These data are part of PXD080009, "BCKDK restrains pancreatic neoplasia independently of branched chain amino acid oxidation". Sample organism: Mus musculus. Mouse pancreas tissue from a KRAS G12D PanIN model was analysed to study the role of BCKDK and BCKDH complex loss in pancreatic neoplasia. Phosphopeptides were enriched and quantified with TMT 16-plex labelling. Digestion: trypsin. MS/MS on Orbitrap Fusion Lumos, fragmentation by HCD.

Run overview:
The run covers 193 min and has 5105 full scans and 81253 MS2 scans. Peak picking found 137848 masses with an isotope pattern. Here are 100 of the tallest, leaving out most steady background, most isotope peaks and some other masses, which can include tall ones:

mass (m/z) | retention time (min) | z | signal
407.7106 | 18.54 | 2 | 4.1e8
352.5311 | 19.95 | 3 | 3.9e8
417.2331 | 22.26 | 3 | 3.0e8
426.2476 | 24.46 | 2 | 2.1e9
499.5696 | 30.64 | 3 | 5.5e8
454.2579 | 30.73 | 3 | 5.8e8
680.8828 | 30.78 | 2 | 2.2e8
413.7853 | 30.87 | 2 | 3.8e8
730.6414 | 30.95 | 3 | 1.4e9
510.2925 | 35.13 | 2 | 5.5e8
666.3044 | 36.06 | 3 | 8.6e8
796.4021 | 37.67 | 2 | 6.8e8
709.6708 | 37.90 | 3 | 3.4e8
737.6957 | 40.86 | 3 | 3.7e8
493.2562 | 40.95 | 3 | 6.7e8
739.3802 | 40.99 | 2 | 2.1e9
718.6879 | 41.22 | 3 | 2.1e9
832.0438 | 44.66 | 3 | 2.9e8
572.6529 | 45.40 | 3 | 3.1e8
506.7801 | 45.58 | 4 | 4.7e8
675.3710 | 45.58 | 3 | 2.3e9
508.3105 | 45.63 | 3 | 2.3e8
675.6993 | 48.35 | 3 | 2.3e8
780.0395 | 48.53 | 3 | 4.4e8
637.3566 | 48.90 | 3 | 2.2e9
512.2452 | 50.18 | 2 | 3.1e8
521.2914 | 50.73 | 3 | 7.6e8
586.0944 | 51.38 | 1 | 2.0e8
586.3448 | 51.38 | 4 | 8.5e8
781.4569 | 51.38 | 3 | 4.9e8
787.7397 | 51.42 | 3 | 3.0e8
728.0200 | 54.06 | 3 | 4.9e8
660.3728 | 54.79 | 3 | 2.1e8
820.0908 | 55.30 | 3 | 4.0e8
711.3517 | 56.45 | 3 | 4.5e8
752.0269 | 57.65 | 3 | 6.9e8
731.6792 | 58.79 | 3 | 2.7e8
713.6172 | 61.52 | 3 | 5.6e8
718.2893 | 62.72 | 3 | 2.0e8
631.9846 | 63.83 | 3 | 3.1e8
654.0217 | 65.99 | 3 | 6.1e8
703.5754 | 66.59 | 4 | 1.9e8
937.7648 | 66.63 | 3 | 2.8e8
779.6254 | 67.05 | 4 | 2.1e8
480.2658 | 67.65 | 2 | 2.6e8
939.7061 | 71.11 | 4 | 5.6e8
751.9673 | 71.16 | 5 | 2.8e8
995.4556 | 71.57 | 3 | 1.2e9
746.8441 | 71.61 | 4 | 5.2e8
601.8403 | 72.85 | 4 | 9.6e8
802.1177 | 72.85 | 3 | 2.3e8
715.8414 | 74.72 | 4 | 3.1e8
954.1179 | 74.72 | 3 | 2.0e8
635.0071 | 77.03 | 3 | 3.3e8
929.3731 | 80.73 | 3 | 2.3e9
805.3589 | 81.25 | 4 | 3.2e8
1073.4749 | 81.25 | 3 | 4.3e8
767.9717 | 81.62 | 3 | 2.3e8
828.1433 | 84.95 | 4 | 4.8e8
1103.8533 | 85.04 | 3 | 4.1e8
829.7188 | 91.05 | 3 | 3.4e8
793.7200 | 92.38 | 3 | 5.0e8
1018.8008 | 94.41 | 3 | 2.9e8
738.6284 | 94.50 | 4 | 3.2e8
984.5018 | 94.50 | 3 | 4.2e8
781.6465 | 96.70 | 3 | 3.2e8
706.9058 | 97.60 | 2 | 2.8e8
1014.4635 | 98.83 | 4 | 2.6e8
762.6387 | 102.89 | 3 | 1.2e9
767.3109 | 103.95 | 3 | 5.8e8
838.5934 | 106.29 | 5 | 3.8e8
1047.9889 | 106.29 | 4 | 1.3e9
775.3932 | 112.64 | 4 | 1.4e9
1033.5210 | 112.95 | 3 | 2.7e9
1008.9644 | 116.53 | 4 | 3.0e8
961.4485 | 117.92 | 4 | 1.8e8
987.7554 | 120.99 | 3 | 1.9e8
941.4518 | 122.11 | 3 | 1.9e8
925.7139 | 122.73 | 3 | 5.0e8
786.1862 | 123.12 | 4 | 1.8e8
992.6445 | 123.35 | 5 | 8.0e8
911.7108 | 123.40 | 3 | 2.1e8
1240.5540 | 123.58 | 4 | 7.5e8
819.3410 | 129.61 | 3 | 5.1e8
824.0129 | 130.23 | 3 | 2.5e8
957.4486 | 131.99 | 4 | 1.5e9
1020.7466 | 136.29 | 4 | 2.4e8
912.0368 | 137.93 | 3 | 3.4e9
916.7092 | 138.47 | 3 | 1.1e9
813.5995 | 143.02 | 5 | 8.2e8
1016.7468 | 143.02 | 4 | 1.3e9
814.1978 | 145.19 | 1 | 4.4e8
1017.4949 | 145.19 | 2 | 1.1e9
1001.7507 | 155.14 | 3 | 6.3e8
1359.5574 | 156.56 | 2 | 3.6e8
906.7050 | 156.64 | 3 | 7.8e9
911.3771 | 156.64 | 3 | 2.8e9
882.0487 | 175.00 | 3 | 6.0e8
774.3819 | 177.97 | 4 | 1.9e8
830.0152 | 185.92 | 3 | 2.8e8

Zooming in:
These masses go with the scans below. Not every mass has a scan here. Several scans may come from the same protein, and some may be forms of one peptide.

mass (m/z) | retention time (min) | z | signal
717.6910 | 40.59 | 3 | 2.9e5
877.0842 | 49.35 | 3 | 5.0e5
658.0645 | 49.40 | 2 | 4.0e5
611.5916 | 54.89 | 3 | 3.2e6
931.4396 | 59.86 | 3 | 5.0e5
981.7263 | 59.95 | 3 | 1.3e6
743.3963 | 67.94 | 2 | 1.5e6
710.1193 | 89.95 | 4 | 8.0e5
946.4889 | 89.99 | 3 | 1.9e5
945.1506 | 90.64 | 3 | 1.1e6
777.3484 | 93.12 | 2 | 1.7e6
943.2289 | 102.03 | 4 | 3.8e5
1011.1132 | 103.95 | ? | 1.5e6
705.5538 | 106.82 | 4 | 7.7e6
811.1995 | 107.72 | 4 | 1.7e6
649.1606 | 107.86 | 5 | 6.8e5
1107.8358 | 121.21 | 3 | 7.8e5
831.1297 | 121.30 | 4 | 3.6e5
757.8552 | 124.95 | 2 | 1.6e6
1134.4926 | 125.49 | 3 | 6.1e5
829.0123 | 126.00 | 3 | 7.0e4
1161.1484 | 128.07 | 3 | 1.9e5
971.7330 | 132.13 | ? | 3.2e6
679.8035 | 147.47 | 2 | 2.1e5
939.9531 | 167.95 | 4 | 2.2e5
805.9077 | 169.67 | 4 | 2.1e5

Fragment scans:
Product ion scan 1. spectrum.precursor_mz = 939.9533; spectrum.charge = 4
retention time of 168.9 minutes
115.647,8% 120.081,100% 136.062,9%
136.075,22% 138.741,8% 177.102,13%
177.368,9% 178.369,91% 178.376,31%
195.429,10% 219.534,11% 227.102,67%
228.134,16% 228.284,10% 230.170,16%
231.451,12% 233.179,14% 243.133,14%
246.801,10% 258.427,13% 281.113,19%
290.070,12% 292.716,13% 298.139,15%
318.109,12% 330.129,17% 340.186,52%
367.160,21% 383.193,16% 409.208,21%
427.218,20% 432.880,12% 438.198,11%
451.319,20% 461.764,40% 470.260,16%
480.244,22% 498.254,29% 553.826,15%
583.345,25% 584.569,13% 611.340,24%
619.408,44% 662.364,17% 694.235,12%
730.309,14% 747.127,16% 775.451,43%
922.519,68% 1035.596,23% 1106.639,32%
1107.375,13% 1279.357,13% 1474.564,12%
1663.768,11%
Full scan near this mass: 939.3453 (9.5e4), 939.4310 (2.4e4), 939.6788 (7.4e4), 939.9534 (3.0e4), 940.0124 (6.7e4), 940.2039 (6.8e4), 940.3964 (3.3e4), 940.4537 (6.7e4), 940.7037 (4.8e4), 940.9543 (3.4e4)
Likeliest peptide: (tmtpro)-ELDLFLAY(ph)YVQEQDSGQSGSPSHSDPAK(tmtpro)
Probability correct: 20%
Competing matches: (tmtpro)-ELDLFLAYYVQEQDSGQSGS(ph)PSHSDPAK(tmtpro), probability 20%; (tmtpro)-ELDLFLAYY(ph)VQEQDSGQSGSPSHSDPAK(tmtpro), probability 15%; (tmtpro)-ELDLFLAYYVQEQDSGQSGSPS(ph)HSDPAK(tmtpro), probability 10%
These differ only in where the modification sits.
Protein: Nuclear factor 1 B-type (Nfib, P97863), if the peptide is right
Peak labels (best match):
y1	451.319
y3	619.408
b3	662.364
b4	775.451
b5	922.519
b6	1035.596
b7	1106.639
imm(F)	120.081
imm(Y)	136.075

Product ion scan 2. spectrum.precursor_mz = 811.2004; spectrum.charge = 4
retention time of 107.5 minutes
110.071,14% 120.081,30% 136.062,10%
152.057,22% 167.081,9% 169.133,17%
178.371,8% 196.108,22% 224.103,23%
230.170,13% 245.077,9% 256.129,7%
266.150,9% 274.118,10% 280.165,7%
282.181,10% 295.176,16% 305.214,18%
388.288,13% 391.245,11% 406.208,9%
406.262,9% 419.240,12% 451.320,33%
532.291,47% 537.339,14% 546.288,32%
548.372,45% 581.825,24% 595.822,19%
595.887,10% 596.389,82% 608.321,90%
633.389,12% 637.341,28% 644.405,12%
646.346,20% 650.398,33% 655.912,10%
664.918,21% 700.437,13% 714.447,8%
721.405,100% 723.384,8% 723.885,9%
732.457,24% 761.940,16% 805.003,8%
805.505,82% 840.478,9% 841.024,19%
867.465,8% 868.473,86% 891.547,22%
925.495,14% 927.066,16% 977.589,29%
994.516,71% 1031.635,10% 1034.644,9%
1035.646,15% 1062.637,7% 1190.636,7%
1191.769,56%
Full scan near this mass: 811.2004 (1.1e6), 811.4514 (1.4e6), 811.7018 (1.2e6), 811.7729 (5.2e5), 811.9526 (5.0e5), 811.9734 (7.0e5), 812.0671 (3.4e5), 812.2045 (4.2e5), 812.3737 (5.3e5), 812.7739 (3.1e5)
Likeliest peptide: (tmtpro)-TSDIFGS(ph)PVTATAPLAHPNK(tmtpro)PK(tmtpro)
Probability correct: 99%
Protein: Jupiter microtubule associated homolog 2 (Jpt2, Q6PGH2)
Peak labels:
y1	451.320
y2	548.372
y5	1191.769
y5++	596.389
y6++	664.918
y7++	700.437
y9++	805.505
y9+++	537.339
y10++	841.024
y11++	891.547
y12++	927.066
y13++	977.589
b1	406.262
b3	608.321
b4	721.405
b5	868.473
b6	925.495
b7-H3PO4	994.516
b9-H3PO4	1190.636
a5	840.478
internal APL	282.181
internal PLAH	419.240
internal PNK(tmtpro)	644.405
imm(H)	110.071
imm(F)	120.081
tag ion	305.214

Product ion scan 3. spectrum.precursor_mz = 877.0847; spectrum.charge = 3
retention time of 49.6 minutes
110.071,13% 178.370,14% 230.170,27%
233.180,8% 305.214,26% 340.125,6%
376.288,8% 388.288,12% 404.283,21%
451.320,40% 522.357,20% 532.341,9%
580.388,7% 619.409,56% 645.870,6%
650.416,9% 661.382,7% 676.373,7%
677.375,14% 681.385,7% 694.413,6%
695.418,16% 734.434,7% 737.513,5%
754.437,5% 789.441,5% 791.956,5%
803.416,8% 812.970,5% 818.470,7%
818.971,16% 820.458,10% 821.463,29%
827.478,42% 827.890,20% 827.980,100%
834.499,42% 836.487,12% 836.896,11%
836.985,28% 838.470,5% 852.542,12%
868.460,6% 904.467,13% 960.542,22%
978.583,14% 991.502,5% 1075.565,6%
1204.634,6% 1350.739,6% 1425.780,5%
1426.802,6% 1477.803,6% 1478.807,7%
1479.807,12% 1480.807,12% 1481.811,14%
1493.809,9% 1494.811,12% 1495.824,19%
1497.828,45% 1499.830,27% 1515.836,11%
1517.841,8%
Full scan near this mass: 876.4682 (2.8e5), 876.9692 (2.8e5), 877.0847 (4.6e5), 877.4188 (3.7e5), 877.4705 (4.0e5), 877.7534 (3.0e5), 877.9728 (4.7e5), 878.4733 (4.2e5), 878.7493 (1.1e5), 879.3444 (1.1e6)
Likeliest peptide: (tmtpro)-VQEQDSGQSGS(ph)PSHSDPAK(tmtpro)
Probability correct: 40%
Competing matches: (tmtpro)-VQEQDSGQSGSPS(ph)HSDPAK(tmtpro), probability 35%; (tmtpro)-VQEQDSGQS(ph)GSPSHSDPAK(tmtpro), probability 15%
These differ only in where the modification sits.
Protein: Nuclear factor 1 B-type (Nfib, P97863)
Peak labels (best match):
y1	451.320
y2	522.357
y3	619.409
y4	734.434
y5	821.463
b1	404.283
b2	532.341
b3	661.382
b4	789.441
b5	904.467
b6	991.502
a1	376.288
internal HSD	340.125
imm(H)	110.071
tag ion	305.214

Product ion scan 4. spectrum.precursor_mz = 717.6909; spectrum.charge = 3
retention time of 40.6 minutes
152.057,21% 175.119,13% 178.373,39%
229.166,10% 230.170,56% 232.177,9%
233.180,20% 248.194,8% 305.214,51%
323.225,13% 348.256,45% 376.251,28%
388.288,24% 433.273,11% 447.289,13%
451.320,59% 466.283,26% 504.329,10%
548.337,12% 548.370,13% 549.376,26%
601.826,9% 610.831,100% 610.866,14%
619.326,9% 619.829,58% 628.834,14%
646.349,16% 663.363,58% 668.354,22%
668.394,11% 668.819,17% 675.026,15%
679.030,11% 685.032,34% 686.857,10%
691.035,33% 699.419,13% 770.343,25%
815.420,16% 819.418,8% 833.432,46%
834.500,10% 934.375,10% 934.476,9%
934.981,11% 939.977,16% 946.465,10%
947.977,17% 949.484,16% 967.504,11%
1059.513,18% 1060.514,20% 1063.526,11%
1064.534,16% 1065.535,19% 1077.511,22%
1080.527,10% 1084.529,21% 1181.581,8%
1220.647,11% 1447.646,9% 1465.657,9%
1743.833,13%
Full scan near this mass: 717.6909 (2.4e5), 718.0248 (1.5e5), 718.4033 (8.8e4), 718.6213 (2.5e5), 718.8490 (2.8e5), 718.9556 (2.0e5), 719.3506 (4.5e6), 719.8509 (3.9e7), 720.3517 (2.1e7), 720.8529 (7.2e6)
Likeliest peptide: (tmtpro)-AATDST(ph)PRGEQSDK(tmtpro)
Probability correct: 95%
Protein: Jupiter microtubule associated homolog 2 (Jpt2, Q6PGH2)
Peak labels:
y1	451.320
y6	967.504
y8	1220.647
y8++	610.831
b1	376.251
b2	447.289
b3	548.337
b4	663.363
y6-H2O	949.484
y8-H2O++	601.826
b6-H3PO4	833.432
a1	348.256
p-H3PO4+++	685.032
tag ion	305.214

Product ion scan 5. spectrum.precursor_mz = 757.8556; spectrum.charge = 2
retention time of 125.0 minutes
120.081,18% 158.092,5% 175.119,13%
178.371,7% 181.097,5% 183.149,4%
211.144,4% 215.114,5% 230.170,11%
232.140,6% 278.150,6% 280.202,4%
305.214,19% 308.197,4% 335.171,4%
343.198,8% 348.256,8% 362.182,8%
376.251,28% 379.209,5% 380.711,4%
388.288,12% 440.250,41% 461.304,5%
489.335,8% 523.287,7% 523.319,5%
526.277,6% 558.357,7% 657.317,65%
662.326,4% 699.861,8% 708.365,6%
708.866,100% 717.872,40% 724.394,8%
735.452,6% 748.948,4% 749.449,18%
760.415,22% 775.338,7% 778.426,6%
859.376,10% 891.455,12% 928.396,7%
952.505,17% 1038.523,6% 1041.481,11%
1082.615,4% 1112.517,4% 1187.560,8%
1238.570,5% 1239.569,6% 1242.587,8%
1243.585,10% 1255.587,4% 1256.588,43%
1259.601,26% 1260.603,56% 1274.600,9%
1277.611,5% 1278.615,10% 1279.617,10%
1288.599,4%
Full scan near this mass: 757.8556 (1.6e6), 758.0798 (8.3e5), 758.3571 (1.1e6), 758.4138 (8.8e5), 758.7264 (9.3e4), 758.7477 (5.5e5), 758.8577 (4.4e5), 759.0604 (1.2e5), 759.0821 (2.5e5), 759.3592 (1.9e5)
Likeliest peptide: (tmtpro)-AIS(ph)SDMFFGR
Probability correct: 98%
Protein: ADP-ribosylation factor GTPase-activating protein 2 (Arfgap2, Q99K28)
Peak labels:
y1	175.119
y2	232.140
y3	379.209
y4	526.277
y5	657.317
y7	859.376
b1	376.251
b2	489.335
y1-NH3	158.092
y2-NH3	215.114
y3-NH3	362.182
y8-H3PO4	928.396
y9-H3PO4	1041.481
b3-H3PO4	558.357
b5-H3PO4	760.415
b6-H3PO4	891.455
b7-H3PO4	1038.523
a1	348.256
p-H3PO4++	708.866
imm(F)	120.081
tag ion	305.214

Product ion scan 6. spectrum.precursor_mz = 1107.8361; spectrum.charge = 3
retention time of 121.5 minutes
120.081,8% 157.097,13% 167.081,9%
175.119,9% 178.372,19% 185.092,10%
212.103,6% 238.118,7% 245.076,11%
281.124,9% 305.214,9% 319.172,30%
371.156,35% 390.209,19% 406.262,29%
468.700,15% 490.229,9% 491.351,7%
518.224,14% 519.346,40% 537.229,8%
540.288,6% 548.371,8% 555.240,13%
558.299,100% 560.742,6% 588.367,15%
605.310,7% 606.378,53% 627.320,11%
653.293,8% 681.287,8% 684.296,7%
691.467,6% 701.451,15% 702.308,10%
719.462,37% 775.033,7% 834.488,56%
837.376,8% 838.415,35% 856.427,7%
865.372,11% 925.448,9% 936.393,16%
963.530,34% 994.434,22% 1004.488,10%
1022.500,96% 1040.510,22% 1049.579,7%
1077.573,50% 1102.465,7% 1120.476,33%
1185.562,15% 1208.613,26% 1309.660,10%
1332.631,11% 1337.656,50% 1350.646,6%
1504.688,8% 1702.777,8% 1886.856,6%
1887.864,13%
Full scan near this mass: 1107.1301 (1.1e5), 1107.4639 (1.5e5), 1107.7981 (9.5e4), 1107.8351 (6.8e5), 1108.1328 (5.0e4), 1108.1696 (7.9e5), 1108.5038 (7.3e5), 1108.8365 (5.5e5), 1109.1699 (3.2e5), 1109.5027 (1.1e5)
Likeliest peptide: (tmtpro)-TISIDENMEPSPTGDFYPSPNS(ph)PAAGSR
Probability correct: 99%
Protein: Nuclear factor 1 B-type (Nfib, P97863)
Peak labels:
y1	175.119
y3	319.172
y4	390.209
y6	558.299
y9	936.393
y9++	468.700
y11	1120.476
y11++	560.742
b1	406.262
b2	519.346
b3	606.378
b4	719.462
b5	834.488
b6	963.530
b7	1077.573
b8	1208.613
b9	1337.656
y6-H2O	540.288
y7-H3PO4	627.320
y9-H3PO4	838.415
y10-H3PO4	925.448
y11-H3PO4	1022.500
y11-H2O	1102.465
y12-H3PO4	1185.562
y13-H3PO4	1332.631
y17-H3PO4	1702.777
y19-H3PO4	1886.856
b3-H2O	588.367
b4-H2O	701.451
a2	491.351
a4	691.467
a7	1049.579
a9	1309.660
internal PS-CO	157.097
internal PS-H2O	167.081
internal PS	185.092
internal PN	212.103
internal DE	245.076
internal PTGD	371.156
internal PTGDF	518.224
internal PSPTGD	555.240
internal PTGDFY	681.287
imm(F)	120.081
tag ion	305.214
y19-H3PO4 isotope	1887.864

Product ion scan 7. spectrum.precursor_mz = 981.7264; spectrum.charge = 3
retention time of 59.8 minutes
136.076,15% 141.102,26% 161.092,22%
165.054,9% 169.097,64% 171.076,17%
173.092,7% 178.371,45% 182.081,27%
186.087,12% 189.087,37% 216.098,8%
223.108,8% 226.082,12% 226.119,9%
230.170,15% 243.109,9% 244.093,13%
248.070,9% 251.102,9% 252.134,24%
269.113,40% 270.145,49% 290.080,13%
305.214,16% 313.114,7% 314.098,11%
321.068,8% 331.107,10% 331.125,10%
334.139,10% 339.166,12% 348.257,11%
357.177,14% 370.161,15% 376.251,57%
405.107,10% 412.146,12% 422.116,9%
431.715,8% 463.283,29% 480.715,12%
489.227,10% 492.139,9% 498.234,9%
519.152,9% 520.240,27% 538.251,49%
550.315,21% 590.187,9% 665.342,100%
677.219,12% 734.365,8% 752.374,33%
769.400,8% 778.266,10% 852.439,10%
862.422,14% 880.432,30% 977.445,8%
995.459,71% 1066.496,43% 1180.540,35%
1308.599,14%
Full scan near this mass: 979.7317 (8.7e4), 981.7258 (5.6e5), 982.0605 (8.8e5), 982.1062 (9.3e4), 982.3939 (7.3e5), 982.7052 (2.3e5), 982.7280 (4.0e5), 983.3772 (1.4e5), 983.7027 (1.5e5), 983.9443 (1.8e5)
Likeliest peptide: no peptide assigned

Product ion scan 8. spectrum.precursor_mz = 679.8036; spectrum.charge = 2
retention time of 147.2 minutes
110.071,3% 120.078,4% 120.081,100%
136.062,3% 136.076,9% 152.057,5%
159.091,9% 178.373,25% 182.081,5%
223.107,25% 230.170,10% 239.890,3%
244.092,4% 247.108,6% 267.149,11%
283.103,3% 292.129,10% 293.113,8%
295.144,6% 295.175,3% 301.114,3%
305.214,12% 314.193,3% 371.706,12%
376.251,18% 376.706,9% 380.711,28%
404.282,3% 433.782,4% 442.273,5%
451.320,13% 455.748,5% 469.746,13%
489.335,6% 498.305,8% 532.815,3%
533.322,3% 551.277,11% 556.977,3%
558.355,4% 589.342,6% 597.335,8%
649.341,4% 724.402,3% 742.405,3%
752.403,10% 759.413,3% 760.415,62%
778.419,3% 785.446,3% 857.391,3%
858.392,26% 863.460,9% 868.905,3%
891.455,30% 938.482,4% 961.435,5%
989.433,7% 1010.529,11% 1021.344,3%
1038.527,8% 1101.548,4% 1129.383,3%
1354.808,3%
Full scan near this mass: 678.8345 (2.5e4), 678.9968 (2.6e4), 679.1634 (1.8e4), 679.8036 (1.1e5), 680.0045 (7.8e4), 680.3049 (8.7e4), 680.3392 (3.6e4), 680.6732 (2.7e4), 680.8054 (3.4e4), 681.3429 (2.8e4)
Against scan 5, this peptide measures about 156.10 Da lighter. The peaks in common include that scan's b1 and b2. Moved by the same mass: scan 5's y3 to 223.107 (y2 here).
Likeliest peptide: (tmtpro)-AIS(ph)SDMFFG
Probability correct: 75%
Competing matches: (tmtpro)-AISS(ph)DMFFG, probability 25%
These differ only in where the modification sits.
Protein: ADP-ribosylation factor GTPase-activating protein 2 (Arfgap2, Q99K28)
Peak labels (best match):
y2	223.107
b1	376.251
b2	489.335
b5	858.392
b6	989.433
b3-H3PO4	558.355
b5-H3PO4	760.415
b6-H3PO4	891.455
b7-H3PO4	1038.527
a6	961.435
internal FF-CO	267.149
internal FF	295.144
imm(F)	120.081
tag ion	305.214

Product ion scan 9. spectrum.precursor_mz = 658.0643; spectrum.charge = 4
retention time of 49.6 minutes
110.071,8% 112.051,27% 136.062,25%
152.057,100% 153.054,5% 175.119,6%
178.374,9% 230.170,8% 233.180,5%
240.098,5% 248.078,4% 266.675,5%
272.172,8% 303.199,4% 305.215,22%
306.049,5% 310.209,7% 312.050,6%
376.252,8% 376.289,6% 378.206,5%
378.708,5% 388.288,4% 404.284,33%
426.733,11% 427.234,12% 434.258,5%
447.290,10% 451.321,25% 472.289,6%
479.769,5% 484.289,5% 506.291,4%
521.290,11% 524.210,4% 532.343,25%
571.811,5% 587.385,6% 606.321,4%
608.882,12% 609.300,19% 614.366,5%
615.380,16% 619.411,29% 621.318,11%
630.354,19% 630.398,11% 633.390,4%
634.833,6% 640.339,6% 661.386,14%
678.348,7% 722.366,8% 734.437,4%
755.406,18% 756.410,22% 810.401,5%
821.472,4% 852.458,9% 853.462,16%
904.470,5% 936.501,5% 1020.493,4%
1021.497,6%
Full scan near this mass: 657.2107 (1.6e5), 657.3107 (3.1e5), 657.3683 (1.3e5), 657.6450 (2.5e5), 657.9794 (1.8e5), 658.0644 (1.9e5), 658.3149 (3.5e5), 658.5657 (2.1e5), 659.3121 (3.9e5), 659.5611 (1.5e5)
Likeliest peptide: (tmtpro)-VQEQDSGQSGS(ph)PSHSDPAK(tmtpro)
Probability correct: 98%
Protein: Nuclear factor 1 B-type (Nfib, P97863)
Peak labels:
y1	451.321
y3	619.411
y3++	310.209
y4	734.437
y5	821.472
y6++	479.769
y8++	571.811
b1	404.284
b2	532.343
b3	661.386
b5	904.470
y9-H3PO4++	606.321
y10-H3PO4++	634.833
y11-H3PO4++	678.348
a1	376.289
a3	633.390
internal PSHSD	524.210
imm(H)	110.071
tag ion	305.215

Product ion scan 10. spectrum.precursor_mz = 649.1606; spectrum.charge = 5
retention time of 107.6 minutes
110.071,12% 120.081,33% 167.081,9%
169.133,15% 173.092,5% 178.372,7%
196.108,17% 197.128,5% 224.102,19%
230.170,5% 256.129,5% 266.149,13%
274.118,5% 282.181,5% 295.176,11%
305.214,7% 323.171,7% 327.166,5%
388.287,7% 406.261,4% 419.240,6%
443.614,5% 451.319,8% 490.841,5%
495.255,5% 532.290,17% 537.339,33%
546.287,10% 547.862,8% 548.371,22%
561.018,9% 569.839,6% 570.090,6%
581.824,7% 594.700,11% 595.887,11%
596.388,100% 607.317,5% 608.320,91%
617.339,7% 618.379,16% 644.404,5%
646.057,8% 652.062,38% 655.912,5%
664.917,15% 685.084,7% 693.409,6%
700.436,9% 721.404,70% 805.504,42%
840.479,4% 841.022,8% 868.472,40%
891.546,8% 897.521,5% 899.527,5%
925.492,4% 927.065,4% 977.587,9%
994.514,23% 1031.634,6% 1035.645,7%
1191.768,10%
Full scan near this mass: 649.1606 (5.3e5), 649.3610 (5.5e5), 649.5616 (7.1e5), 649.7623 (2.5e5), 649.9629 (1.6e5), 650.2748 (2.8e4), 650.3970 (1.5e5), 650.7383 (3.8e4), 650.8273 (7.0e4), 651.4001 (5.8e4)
The same neutral mass as scan 2, in a different charge state and at about the same time. The peaks in common include that scan's y6++, y7++, y9++, y9+++, y10++, y11++, y12++ and y13++.
Likeliest peptide: (tmtpro)-TSDIFGS(ph)PVTATAPLAHPNK(tmtpro)PK(tmtpro)
Probability correct: 99%
Protein: Jupiter microtubule associated homolog 2 (Jpt2, Q6PGH2)
Peak labels:
y1	451.319
y2	548.371
y3++	490.841
y4++	547.862
y5	1191.768
y5++	596.388
y6++	664.917
y6+++	443.614
y7++	700.436
y9++	805.504
y9+++	537.339
y10++	841.022
y10+++	561.018
y11++	891.546
y11+++	594.700
y12++	927.065
y12+++	618.379
y13++	977.587
y13+++	652.062
y14+++	685.084
b1	406.261
b3	608.320
b4	721.404
b5	868.472
b6	925.492
b7-H3PO4	994.514
a4	693.409
a5	840.479
internal PV-CO	169.133
internal TA	173.092
internal PV	197.128
internal APL	282.181
internal PLAH	419.240
internal PNK(tmtpro)	644.404
imm(H)	110.071
imm(F)	120.081
tag ion	305.214

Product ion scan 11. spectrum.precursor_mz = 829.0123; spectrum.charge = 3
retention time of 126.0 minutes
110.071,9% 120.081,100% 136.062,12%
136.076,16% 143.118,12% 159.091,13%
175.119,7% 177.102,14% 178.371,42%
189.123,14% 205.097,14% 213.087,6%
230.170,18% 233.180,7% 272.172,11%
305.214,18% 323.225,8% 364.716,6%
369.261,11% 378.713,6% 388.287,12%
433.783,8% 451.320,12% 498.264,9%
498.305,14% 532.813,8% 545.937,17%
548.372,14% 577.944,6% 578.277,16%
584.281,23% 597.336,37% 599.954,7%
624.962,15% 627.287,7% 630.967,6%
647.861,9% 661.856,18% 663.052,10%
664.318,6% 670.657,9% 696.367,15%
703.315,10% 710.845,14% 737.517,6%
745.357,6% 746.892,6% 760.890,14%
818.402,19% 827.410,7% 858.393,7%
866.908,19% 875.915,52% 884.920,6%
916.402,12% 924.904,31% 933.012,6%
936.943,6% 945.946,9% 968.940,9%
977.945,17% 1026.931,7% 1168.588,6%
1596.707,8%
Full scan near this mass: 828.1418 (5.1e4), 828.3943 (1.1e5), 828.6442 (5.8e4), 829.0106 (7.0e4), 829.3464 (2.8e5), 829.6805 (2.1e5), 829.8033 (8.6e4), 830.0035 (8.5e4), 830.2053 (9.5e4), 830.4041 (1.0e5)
Likeliest peptide: no reliable match

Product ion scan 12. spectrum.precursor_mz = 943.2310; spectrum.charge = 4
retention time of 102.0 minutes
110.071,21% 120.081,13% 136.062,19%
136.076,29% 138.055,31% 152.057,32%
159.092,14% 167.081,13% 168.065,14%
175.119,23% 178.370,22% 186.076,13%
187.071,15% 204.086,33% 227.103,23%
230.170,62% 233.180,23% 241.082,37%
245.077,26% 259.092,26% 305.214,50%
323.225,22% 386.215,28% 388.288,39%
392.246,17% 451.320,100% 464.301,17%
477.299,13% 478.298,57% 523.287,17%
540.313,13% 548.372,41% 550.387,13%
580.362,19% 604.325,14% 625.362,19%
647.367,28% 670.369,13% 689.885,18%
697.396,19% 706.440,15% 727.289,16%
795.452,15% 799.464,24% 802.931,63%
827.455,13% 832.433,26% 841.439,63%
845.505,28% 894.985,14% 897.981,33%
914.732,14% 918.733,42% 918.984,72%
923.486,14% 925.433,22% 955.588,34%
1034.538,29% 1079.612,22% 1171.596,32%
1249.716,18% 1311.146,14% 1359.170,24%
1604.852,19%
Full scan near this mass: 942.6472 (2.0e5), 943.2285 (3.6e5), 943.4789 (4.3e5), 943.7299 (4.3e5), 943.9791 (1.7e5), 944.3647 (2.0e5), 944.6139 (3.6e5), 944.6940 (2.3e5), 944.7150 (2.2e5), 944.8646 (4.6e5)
Likeliest peptide: (tmtpro)-SMK(tmtpro)PPGGESSDLFGS(ph)PEEGISSSK(tmtpro)PNR
Probability correct: 85%
Protein: Jupiter microtubule associated homolog 2 (Jpt2, Q6PGH2)
Peak labels:
y1	175.119
y3	386.215
y7	1079.612
y7++	540.313
y9	1249.716
y9++	625.362
y10++	689.885
y12	1604.852
y12++	802.931
b1	392.246
b2	523.287
b3	955.588
b3++	478.298
b11++	841.439
b12++	897.981
y24-H3PO4++	1359.170
b11-H2O++	832.433
b15-H3PO4++	1034.538
p-H3PO4++++	918.733
imm(F)	120.081
tag ion	305.214
p-H3PO4++++ isotope	918.984

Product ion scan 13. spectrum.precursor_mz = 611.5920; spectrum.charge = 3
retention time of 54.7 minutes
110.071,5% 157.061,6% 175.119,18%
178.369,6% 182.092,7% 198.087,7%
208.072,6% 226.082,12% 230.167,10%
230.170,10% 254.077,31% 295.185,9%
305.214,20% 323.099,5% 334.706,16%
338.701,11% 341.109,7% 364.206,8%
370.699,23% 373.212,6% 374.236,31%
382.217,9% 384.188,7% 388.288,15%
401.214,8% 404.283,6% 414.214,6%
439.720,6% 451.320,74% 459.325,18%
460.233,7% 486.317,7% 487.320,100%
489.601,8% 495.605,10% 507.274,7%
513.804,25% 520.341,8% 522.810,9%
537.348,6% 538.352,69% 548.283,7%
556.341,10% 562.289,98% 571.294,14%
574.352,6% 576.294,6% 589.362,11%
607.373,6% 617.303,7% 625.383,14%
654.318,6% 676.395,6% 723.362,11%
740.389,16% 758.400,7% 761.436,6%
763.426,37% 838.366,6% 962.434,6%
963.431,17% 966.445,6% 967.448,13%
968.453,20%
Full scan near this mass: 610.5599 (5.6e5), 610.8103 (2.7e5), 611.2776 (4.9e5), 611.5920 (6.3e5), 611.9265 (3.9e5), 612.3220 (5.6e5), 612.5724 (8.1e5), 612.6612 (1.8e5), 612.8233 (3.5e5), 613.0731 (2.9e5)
Likeliest peptide: (tmtpro)-RQSTRS(ph)AC(cam)C(cam)S(ph)R
Probability correct: 45%
Competing matches: (tmtpro)-RQST(ph)RS(ph)AC(cam)C(cam)SR, probability 20%; (tmtpro)-RQST(ph)RSAC(cam)C(cam)S(ph)R, probability 20%
These differ only in where the modification sits.
Protein: Uncharacterized protein (Gm10926, Q3U188)
Peak labels (best match):
y1	175.119
b2	589.362
b2++	295.185
b3	676.395
b3++	338.701

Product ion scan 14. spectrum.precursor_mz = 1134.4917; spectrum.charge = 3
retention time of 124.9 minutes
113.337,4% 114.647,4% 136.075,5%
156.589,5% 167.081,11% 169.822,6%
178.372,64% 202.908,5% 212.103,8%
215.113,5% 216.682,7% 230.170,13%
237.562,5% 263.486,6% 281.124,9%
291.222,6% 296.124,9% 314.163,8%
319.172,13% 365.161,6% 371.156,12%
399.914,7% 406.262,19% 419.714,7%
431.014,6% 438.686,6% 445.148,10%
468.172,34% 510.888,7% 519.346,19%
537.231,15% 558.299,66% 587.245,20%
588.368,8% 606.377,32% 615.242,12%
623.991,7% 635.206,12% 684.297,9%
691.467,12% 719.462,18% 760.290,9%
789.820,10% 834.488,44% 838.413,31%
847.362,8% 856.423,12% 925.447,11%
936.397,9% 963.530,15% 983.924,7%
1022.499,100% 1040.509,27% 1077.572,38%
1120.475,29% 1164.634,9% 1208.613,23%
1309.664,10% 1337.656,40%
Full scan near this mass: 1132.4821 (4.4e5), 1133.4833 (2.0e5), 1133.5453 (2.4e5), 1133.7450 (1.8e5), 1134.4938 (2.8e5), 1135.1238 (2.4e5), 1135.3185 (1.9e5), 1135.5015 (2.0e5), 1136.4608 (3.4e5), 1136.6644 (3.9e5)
Relative to scan 6, the neutral mass is about 79.97 Da heavier. The peaks in common include that scan's b6, b7, b8, b9, y3, y6, y9 and y11.
Likeliest peptide: (tmtpro)-TISIDENMEPS(ph)PTGDFYPSPNS(ph)PAAGSR
Probability correct: 70%
Competing matches: (tmtpro)-TISIDENMEPS(ph)PTGDFYPS(ph)PNSPAAGSR, probability 10%; (tmtpro)-TISIDENMEPSPT(ph)GDFYPSPNS(ph)PAAGSR, probability 10%; (tmtpro)-TISIDENMEPSPTGDFY(ph)PSPNS(ph)PAAGSR, probability 5%
These differ only in where the modification sits.
Protein: Nuclear factor 1 B-type (Nfib, P97863)
Peak labels (best match):
y3	319.172
y6	558.299
y9	936.397
y11	1120.475
b1	406.262
b2	519.346
b3	606.377
b4	719.462
b5	834.488
b6	963.530
b7	1077.572
b8	1208.613
b9	1337.656
y7-H3PO4++	314.163
y9-H3PO4	838.413
y9-H3PO4++	419.714
y10-H3PO4	925.447
y11-H3PO4	1022.499
y19-H3PO4++	983.924
b3-H2O	588.368
a4	691.467
a9	1309.664
internal PN	212.103
internal PTGD	371.156
internal PS(ph)PTGD	635.206
imm(Y)	136.075

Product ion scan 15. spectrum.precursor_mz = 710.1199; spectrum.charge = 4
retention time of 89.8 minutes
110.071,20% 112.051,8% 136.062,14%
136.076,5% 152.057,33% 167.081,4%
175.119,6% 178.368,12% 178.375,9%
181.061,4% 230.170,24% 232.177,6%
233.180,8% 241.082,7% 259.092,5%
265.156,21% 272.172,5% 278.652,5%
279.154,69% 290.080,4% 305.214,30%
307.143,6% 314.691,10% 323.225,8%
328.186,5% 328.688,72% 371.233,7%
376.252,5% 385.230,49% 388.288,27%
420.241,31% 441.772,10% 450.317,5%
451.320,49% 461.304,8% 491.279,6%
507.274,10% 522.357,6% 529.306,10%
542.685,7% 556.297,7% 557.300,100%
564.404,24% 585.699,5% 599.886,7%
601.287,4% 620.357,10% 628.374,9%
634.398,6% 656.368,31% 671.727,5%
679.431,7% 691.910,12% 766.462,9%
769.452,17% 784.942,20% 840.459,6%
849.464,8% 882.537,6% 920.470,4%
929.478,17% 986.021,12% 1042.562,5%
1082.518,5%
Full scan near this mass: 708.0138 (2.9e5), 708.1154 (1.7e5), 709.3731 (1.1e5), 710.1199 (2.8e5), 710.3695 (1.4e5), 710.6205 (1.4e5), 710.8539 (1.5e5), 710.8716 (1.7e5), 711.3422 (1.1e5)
Likeliest peptide: (tmtpro)-DHVLLC(cam)EGEDS(ph)K(tmtpro)SDLK(tmtpro)
Probability correct: 98%
Protein: Jupiter microtubule associated homolog 2 (Jpt2, Q6PGH2)
Peak labels:
y1	451.320
y2	564.404
y3	679.431
y4	766.462
y5++	599.886
b1	420.241
b2	557.300
b2++	279.154
b3	656.368
b3++	328.688
b4	769.452
b4++	385.230
b5	882.537
b5++	441.772
b6	1042.562
y6-H3PO4++	634.398
y7-H3PO4++	691.910
y9-H3PO4++	784.942
y10-H3PO4++	849.464
y11-H3PO4++	929.478
y12-H3PO4++	986.021
a2	529.306
a3	628.374
internal C(cam)E	290.080
imm(H)	110.071
tag ion	305.214

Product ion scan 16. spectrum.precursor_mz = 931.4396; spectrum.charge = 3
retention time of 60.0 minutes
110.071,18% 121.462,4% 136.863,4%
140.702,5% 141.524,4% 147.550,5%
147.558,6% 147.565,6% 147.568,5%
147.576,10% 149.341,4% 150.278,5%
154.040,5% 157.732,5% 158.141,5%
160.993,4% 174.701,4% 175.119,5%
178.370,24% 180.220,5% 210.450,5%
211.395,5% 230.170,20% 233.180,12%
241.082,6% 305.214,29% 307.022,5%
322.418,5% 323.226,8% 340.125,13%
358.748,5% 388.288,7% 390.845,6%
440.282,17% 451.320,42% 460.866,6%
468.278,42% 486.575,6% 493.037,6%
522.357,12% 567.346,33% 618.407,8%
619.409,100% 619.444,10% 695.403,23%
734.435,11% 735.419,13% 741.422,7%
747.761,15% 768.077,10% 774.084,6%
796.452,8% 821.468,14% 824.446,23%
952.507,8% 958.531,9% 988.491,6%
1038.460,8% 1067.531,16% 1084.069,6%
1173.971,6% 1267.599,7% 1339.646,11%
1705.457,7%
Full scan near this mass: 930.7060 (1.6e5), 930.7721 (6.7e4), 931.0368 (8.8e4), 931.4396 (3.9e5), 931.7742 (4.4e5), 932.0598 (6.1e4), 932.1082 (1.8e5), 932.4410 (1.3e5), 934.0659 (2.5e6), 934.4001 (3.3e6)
Likeliest peptide: (tmtpro)-YVQEQDSGQSGS(ph)PSHSDPAK(tmtpro)
Probability correct: 50%
Competing matches: (tmtpro)-YVQEQDSGQSGSPS(ph)HSDPAK(tmtpro), probability 30%; (tmtpro)-YVQEQDSGQS(ph)GSPSHSDPAK(tmtpro), probability 15%
These differ only in where the modification sits.
Protein: Nuclear factor 1 B-type (Nfib, P97863)
Peak labels (best match):
y1	451.320
y2	522.357
y3	619.409
y4	734.435
y5	821.468
y6	958.531
b1	468.278
b2	567.346
b3	695.403
b4	824.446
b5	952.507
b6	1067.531
b9	1339.646
b17-H3PO4++	1038.460
a1	440.282
a4	796.452
internal HSD	340.125
imm(H)	110.071
tag ion	305.214

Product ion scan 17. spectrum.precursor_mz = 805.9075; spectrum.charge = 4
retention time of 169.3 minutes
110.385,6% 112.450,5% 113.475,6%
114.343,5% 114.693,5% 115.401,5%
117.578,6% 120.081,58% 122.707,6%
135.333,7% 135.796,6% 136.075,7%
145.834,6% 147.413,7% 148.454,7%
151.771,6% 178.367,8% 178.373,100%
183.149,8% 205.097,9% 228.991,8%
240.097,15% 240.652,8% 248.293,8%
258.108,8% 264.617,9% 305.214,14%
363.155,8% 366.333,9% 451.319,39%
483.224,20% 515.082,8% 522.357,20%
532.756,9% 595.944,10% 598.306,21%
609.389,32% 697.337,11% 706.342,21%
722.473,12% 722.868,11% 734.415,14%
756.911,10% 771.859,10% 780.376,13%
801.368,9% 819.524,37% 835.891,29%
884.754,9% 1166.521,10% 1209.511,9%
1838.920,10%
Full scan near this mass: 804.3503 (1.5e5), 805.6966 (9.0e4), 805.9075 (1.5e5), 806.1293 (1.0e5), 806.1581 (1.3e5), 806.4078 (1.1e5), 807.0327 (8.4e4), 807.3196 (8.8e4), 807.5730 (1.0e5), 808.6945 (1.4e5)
Likeliest peptide: (tmtpro)-SSIS(ph)HSVLSEMQMIEQETPLSAK(tmtpro)
Probability correct: 30%
Competing matches: (tmtpro)-SS(ph)ISHSVLSEMQMIEQETPLSAK(tmtpro), probability 20%; (tmtpro)-SSISHS(ph)VLSEMQMIEQETPLSAK(tmtpro), probability 20%; (tmtpro)-S(ph)SISHSVLSEMQMIEQETPLSAK(tmtpro), probability 15%
These differ only in where the modification sits.
Protein: ADP-ribosylation factor GTPase-activating protein 2 (Arfgap2, Q99K28)
Peak labels (best match):
y1	451.319
y2	522.357
y3	609.389
y4	722.473
y5	819.524
b8++	598.306
b10++	706.342
b11++	771.859
b12++	835.891
b6-H2O++	483.224
b7-H2O++	532.756
b10-H2O++	697.337
b11-H3PO4++	722.868
tag ion	305.214

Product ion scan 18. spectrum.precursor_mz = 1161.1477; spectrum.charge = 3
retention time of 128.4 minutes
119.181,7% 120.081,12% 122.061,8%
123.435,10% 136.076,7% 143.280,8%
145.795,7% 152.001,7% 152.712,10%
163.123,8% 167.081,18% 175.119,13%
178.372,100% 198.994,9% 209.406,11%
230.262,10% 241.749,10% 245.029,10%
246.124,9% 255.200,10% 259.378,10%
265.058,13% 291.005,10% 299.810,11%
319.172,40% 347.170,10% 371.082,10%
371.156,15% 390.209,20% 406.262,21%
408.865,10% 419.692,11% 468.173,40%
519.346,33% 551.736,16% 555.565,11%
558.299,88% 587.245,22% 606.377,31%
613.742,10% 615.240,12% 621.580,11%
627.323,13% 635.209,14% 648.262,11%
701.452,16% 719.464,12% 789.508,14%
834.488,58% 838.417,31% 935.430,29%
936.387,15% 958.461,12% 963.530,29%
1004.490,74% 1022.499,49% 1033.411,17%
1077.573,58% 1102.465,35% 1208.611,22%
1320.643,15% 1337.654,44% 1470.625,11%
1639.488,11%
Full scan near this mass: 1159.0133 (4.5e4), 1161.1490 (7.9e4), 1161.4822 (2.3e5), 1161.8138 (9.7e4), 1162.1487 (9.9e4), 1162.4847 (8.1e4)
Relative to scan 6, the neutral mass is about 159.93 Da heavier. Shared peaks include that scan's b7, b8, b9, y1, y3, y4, y6 and y9.
Likeliest peptide: (tmtpro)-TISIDENMEPS(ph)PTGDFYPS(ph)PNS(ph)PAAGSR
Probability correct: 80%
Competing matches: (tmtpro)-TISIDENMEPSPT(ph)GDFYPS(ph)PNS(ph)PAAGSR, probability 10%; (tmtpro)-TISIDENMEPSPTGDFY(ph)PS(ph)PNS(ph)PAAGSR, probability 5%
These differ only in where the modification sits.
Protein: Nuclear factor 1 B-type (Nfib, P97863)
Peak labels (best match):
y1	175.119
y3	319.172
y4	390.209
y6	558.299
y9	936.387
b1	406.262
b2	519.346
b3	606.377
b4	719.464
b5	834.488
b6	963.530
b7	1077.573
b8	1208.611
b9	1337.654
y7-H3PO4	627.323
y9-H3PO4	838.417
y11-H3PO4	1102.465
y11-H3PO4++	551.736
b4-H2O	701.452
internal PS(ph)	265.058
internal PTGD	371.156
internal PS(ph)PTGD	635.209
imm(F)	120.081
imm(Y)	136.076

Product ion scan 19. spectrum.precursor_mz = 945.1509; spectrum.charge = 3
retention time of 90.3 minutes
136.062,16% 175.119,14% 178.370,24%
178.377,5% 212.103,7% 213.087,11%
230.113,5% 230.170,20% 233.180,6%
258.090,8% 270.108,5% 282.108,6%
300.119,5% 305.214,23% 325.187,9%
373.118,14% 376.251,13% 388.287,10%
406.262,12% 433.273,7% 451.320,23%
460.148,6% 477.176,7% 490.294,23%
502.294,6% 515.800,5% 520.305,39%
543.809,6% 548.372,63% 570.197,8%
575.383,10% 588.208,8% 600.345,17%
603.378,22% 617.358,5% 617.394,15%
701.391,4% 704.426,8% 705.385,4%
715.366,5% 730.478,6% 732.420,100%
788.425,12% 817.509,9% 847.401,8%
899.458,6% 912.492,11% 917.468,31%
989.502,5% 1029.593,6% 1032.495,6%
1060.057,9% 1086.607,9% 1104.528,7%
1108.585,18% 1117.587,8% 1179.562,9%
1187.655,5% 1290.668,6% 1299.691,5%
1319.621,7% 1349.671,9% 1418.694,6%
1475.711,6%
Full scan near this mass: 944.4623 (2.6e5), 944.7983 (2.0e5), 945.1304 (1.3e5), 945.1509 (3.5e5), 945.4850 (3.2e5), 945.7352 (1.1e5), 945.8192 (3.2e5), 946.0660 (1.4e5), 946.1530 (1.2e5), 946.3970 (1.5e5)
Likeliest peptide: (tmtpro)-TNPPGGK(tmtpro)GS(ph)GIFDESTPVQTR
Probability correct: 99%
Protein: Jupiter microtubule associated homolog 2 (Jpt2, Q6PGH2)
Peak labels:
y1	175.119
y5	600.345
y6	701.391
y7	788.425
y8	917.468
y9	1032.495
y10	1179.562
y12	1349.671
b1	406.262
b2	520.305
b3	617.358
y8-H2O	899.458
y13-H3PO4	1418.694
y14-H3PO4	1475.711
y18-H3PO4++	1060.057
y19-H3PO4++	1108.585
b2-H2O	502.294
p-H3PO4+++	912.492
internal PGG	212.103
internal PVQ	325.187
tag ion	305.214

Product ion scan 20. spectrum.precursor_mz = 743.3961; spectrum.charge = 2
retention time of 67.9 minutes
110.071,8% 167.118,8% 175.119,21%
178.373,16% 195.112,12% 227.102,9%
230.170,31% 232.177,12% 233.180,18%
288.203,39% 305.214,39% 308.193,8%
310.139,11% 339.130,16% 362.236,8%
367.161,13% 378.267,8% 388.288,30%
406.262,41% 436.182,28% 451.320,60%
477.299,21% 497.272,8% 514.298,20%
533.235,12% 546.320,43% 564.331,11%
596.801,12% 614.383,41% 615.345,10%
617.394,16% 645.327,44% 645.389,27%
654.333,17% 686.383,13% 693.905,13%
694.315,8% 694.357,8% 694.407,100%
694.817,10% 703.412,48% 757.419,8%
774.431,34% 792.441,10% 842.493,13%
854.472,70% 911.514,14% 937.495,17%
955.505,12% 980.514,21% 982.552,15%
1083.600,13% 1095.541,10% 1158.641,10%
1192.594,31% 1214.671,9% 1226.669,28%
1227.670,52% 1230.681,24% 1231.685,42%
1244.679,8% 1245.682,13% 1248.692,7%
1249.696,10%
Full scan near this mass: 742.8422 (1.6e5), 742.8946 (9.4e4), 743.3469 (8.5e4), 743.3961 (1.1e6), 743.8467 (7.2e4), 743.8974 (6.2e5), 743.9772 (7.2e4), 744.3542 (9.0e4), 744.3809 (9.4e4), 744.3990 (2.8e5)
Likeliest peptide: (tmtpro)-TAS(ph)VEYK(tmtpro)
Probability correct: 99%
Protein: Sphingomyelin phosphodiesterase 3 (Smpd3, Q9JJY3)
Peak labels:
y1	451.320
y2	614.383
y4	842.493
b1	406.262
b2	477.299
y5-H3PO4	911.514
y6-H3PO4	982.552
b3-H3PO4	546.320
b4-H3PO4	645.389
b5-H3PO4	774.431
b6-H3PO4	937.495
a1	378.267
p-H3PO4++	694.407
tag ion	305.214

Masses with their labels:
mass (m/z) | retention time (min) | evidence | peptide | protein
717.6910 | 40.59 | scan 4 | (tmtpro)-AATDST(ph)PRGEQSDK(tmtpro) | Jpt2
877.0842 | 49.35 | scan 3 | (tmtpro)-VQEQDSGQSGS(ph)PSHSDPAK(tmtpro) (site uncertain) | Nfib
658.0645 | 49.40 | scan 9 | (tmtpro)-VQEQDSGQSGS(ph)PSHSDPAK(tmtpro) | Nfib
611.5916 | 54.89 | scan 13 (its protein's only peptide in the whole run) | (tmtpro)-RQSTRS(ph)AC(cam)C(cam)S(ph)R (site uncertain) | Uncharacterized protein (Q3U188) (rests on one peptide)
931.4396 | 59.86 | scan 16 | (tmtpro)-YVQEQDSGQSGS(ph)PSHSDPAK(tmtpro) (site uncertain) | Nfib
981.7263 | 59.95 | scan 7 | unknown | -
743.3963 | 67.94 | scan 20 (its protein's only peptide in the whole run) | (tmtpro)-TAS(ph)VEYK(tmtpro) | Smpd3 (rests on one peptide)
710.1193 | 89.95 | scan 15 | (tmtpro)-DHVLLC(cam)EGEDS(ph)K(tmtpro)SDLK(tmtpro) | Jpt2
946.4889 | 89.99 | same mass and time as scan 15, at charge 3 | (tmtpro)-DHVLLC(cam)EGEDS(ph)K(tmtpro)SDLK(tmtpro) | Jpt2
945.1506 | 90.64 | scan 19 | (tmtpro)-TNPPGGK(tmtpro)GS(ph)GIFDESTPVQTR | Jpt2
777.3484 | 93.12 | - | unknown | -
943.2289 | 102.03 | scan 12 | (tmtpro)-SMK(tmtpro)PPGGESSDLFGS(ph)PEEGISSSK(tmtpro)PNR | Jpt2
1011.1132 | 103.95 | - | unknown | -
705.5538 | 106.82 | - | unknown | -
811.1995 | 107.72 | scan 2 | (tmtpro)-TSDIFGS(ph)PVTATAPLAHPNK(tmtpro)PK(tmtpro) | Jpt2
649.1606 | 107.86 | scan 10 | (tmtpro)-TSDIFGS(ph)PVTATAPLAHPNK(tmtpro)PK(tmtpro) | Jpt2
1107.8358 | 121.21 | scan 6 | (tmtpro)-TISIDENMEPSPTGDFYPSPNS(ph)PAAGSR | Nfib
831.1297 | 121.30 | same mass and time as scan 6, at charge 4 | (tmtpro)-TISIDENMEPSPTGDFYPSPNS(ph)PAAGSR | Nfib
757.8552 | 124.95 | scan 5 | (tmtpro)-AIS(ph)SDMFFGR | Arfgap2
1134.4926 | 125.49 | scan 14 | (tmtpro)-TISIDENMEPS(ph)PTGDFYPSPNS(ph)PAAGSR (site uncertain) | Nfib
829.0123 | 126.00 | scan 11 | unknown | -
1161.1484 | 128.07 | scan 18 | (tmtpro)-TISIDENMEPS(ph)PTGDFYPS(ph)PNS(ph)PAAGSR (site uncertain) | Nfib
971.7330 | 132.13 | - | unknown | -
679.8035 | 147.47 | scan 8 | (tmtpro)-AIS(ph)SDMFFG (site uncertain) | Arfgap2
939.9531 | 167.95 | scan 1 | (tmtpro)-ELDLFLAY(ph)YVQEQDSGQSGSPSHSDPAK(tmtpro) (only a guess) | Nfib, if the peptide is right
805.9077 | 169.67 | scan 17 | (tmtpro)-SSIS(ph)HSVLSEMQMIEQETPLSAK(tmtpro) (site uncertain) | Arfgap2

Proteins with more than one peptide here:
- Scans 2, 4, 10, 12, 15 and 19: 5 peptides of Jupiter microtubule associated homolog 2 (Jpt2, Q6PGH2). These scans cover residues 16-42, 61-81 and 91-142 of its 190 residues.
- Scans 3, 6, 9, 14, 16 and 18: 3 peptides of Nuclear factor 1 B-type (Nfib, P97863). These scans cover residues 183-202 and 274-301 of its 570 residues. Scan 1 may belong here too.
- Scans 5, 8 and 17: 3 peptides of ADP-ribosylation factor GTPase-activating protein 2 (Arfgap2, Q99K28). These scans cover residues 313-335 and 429-438 of its 520 residues.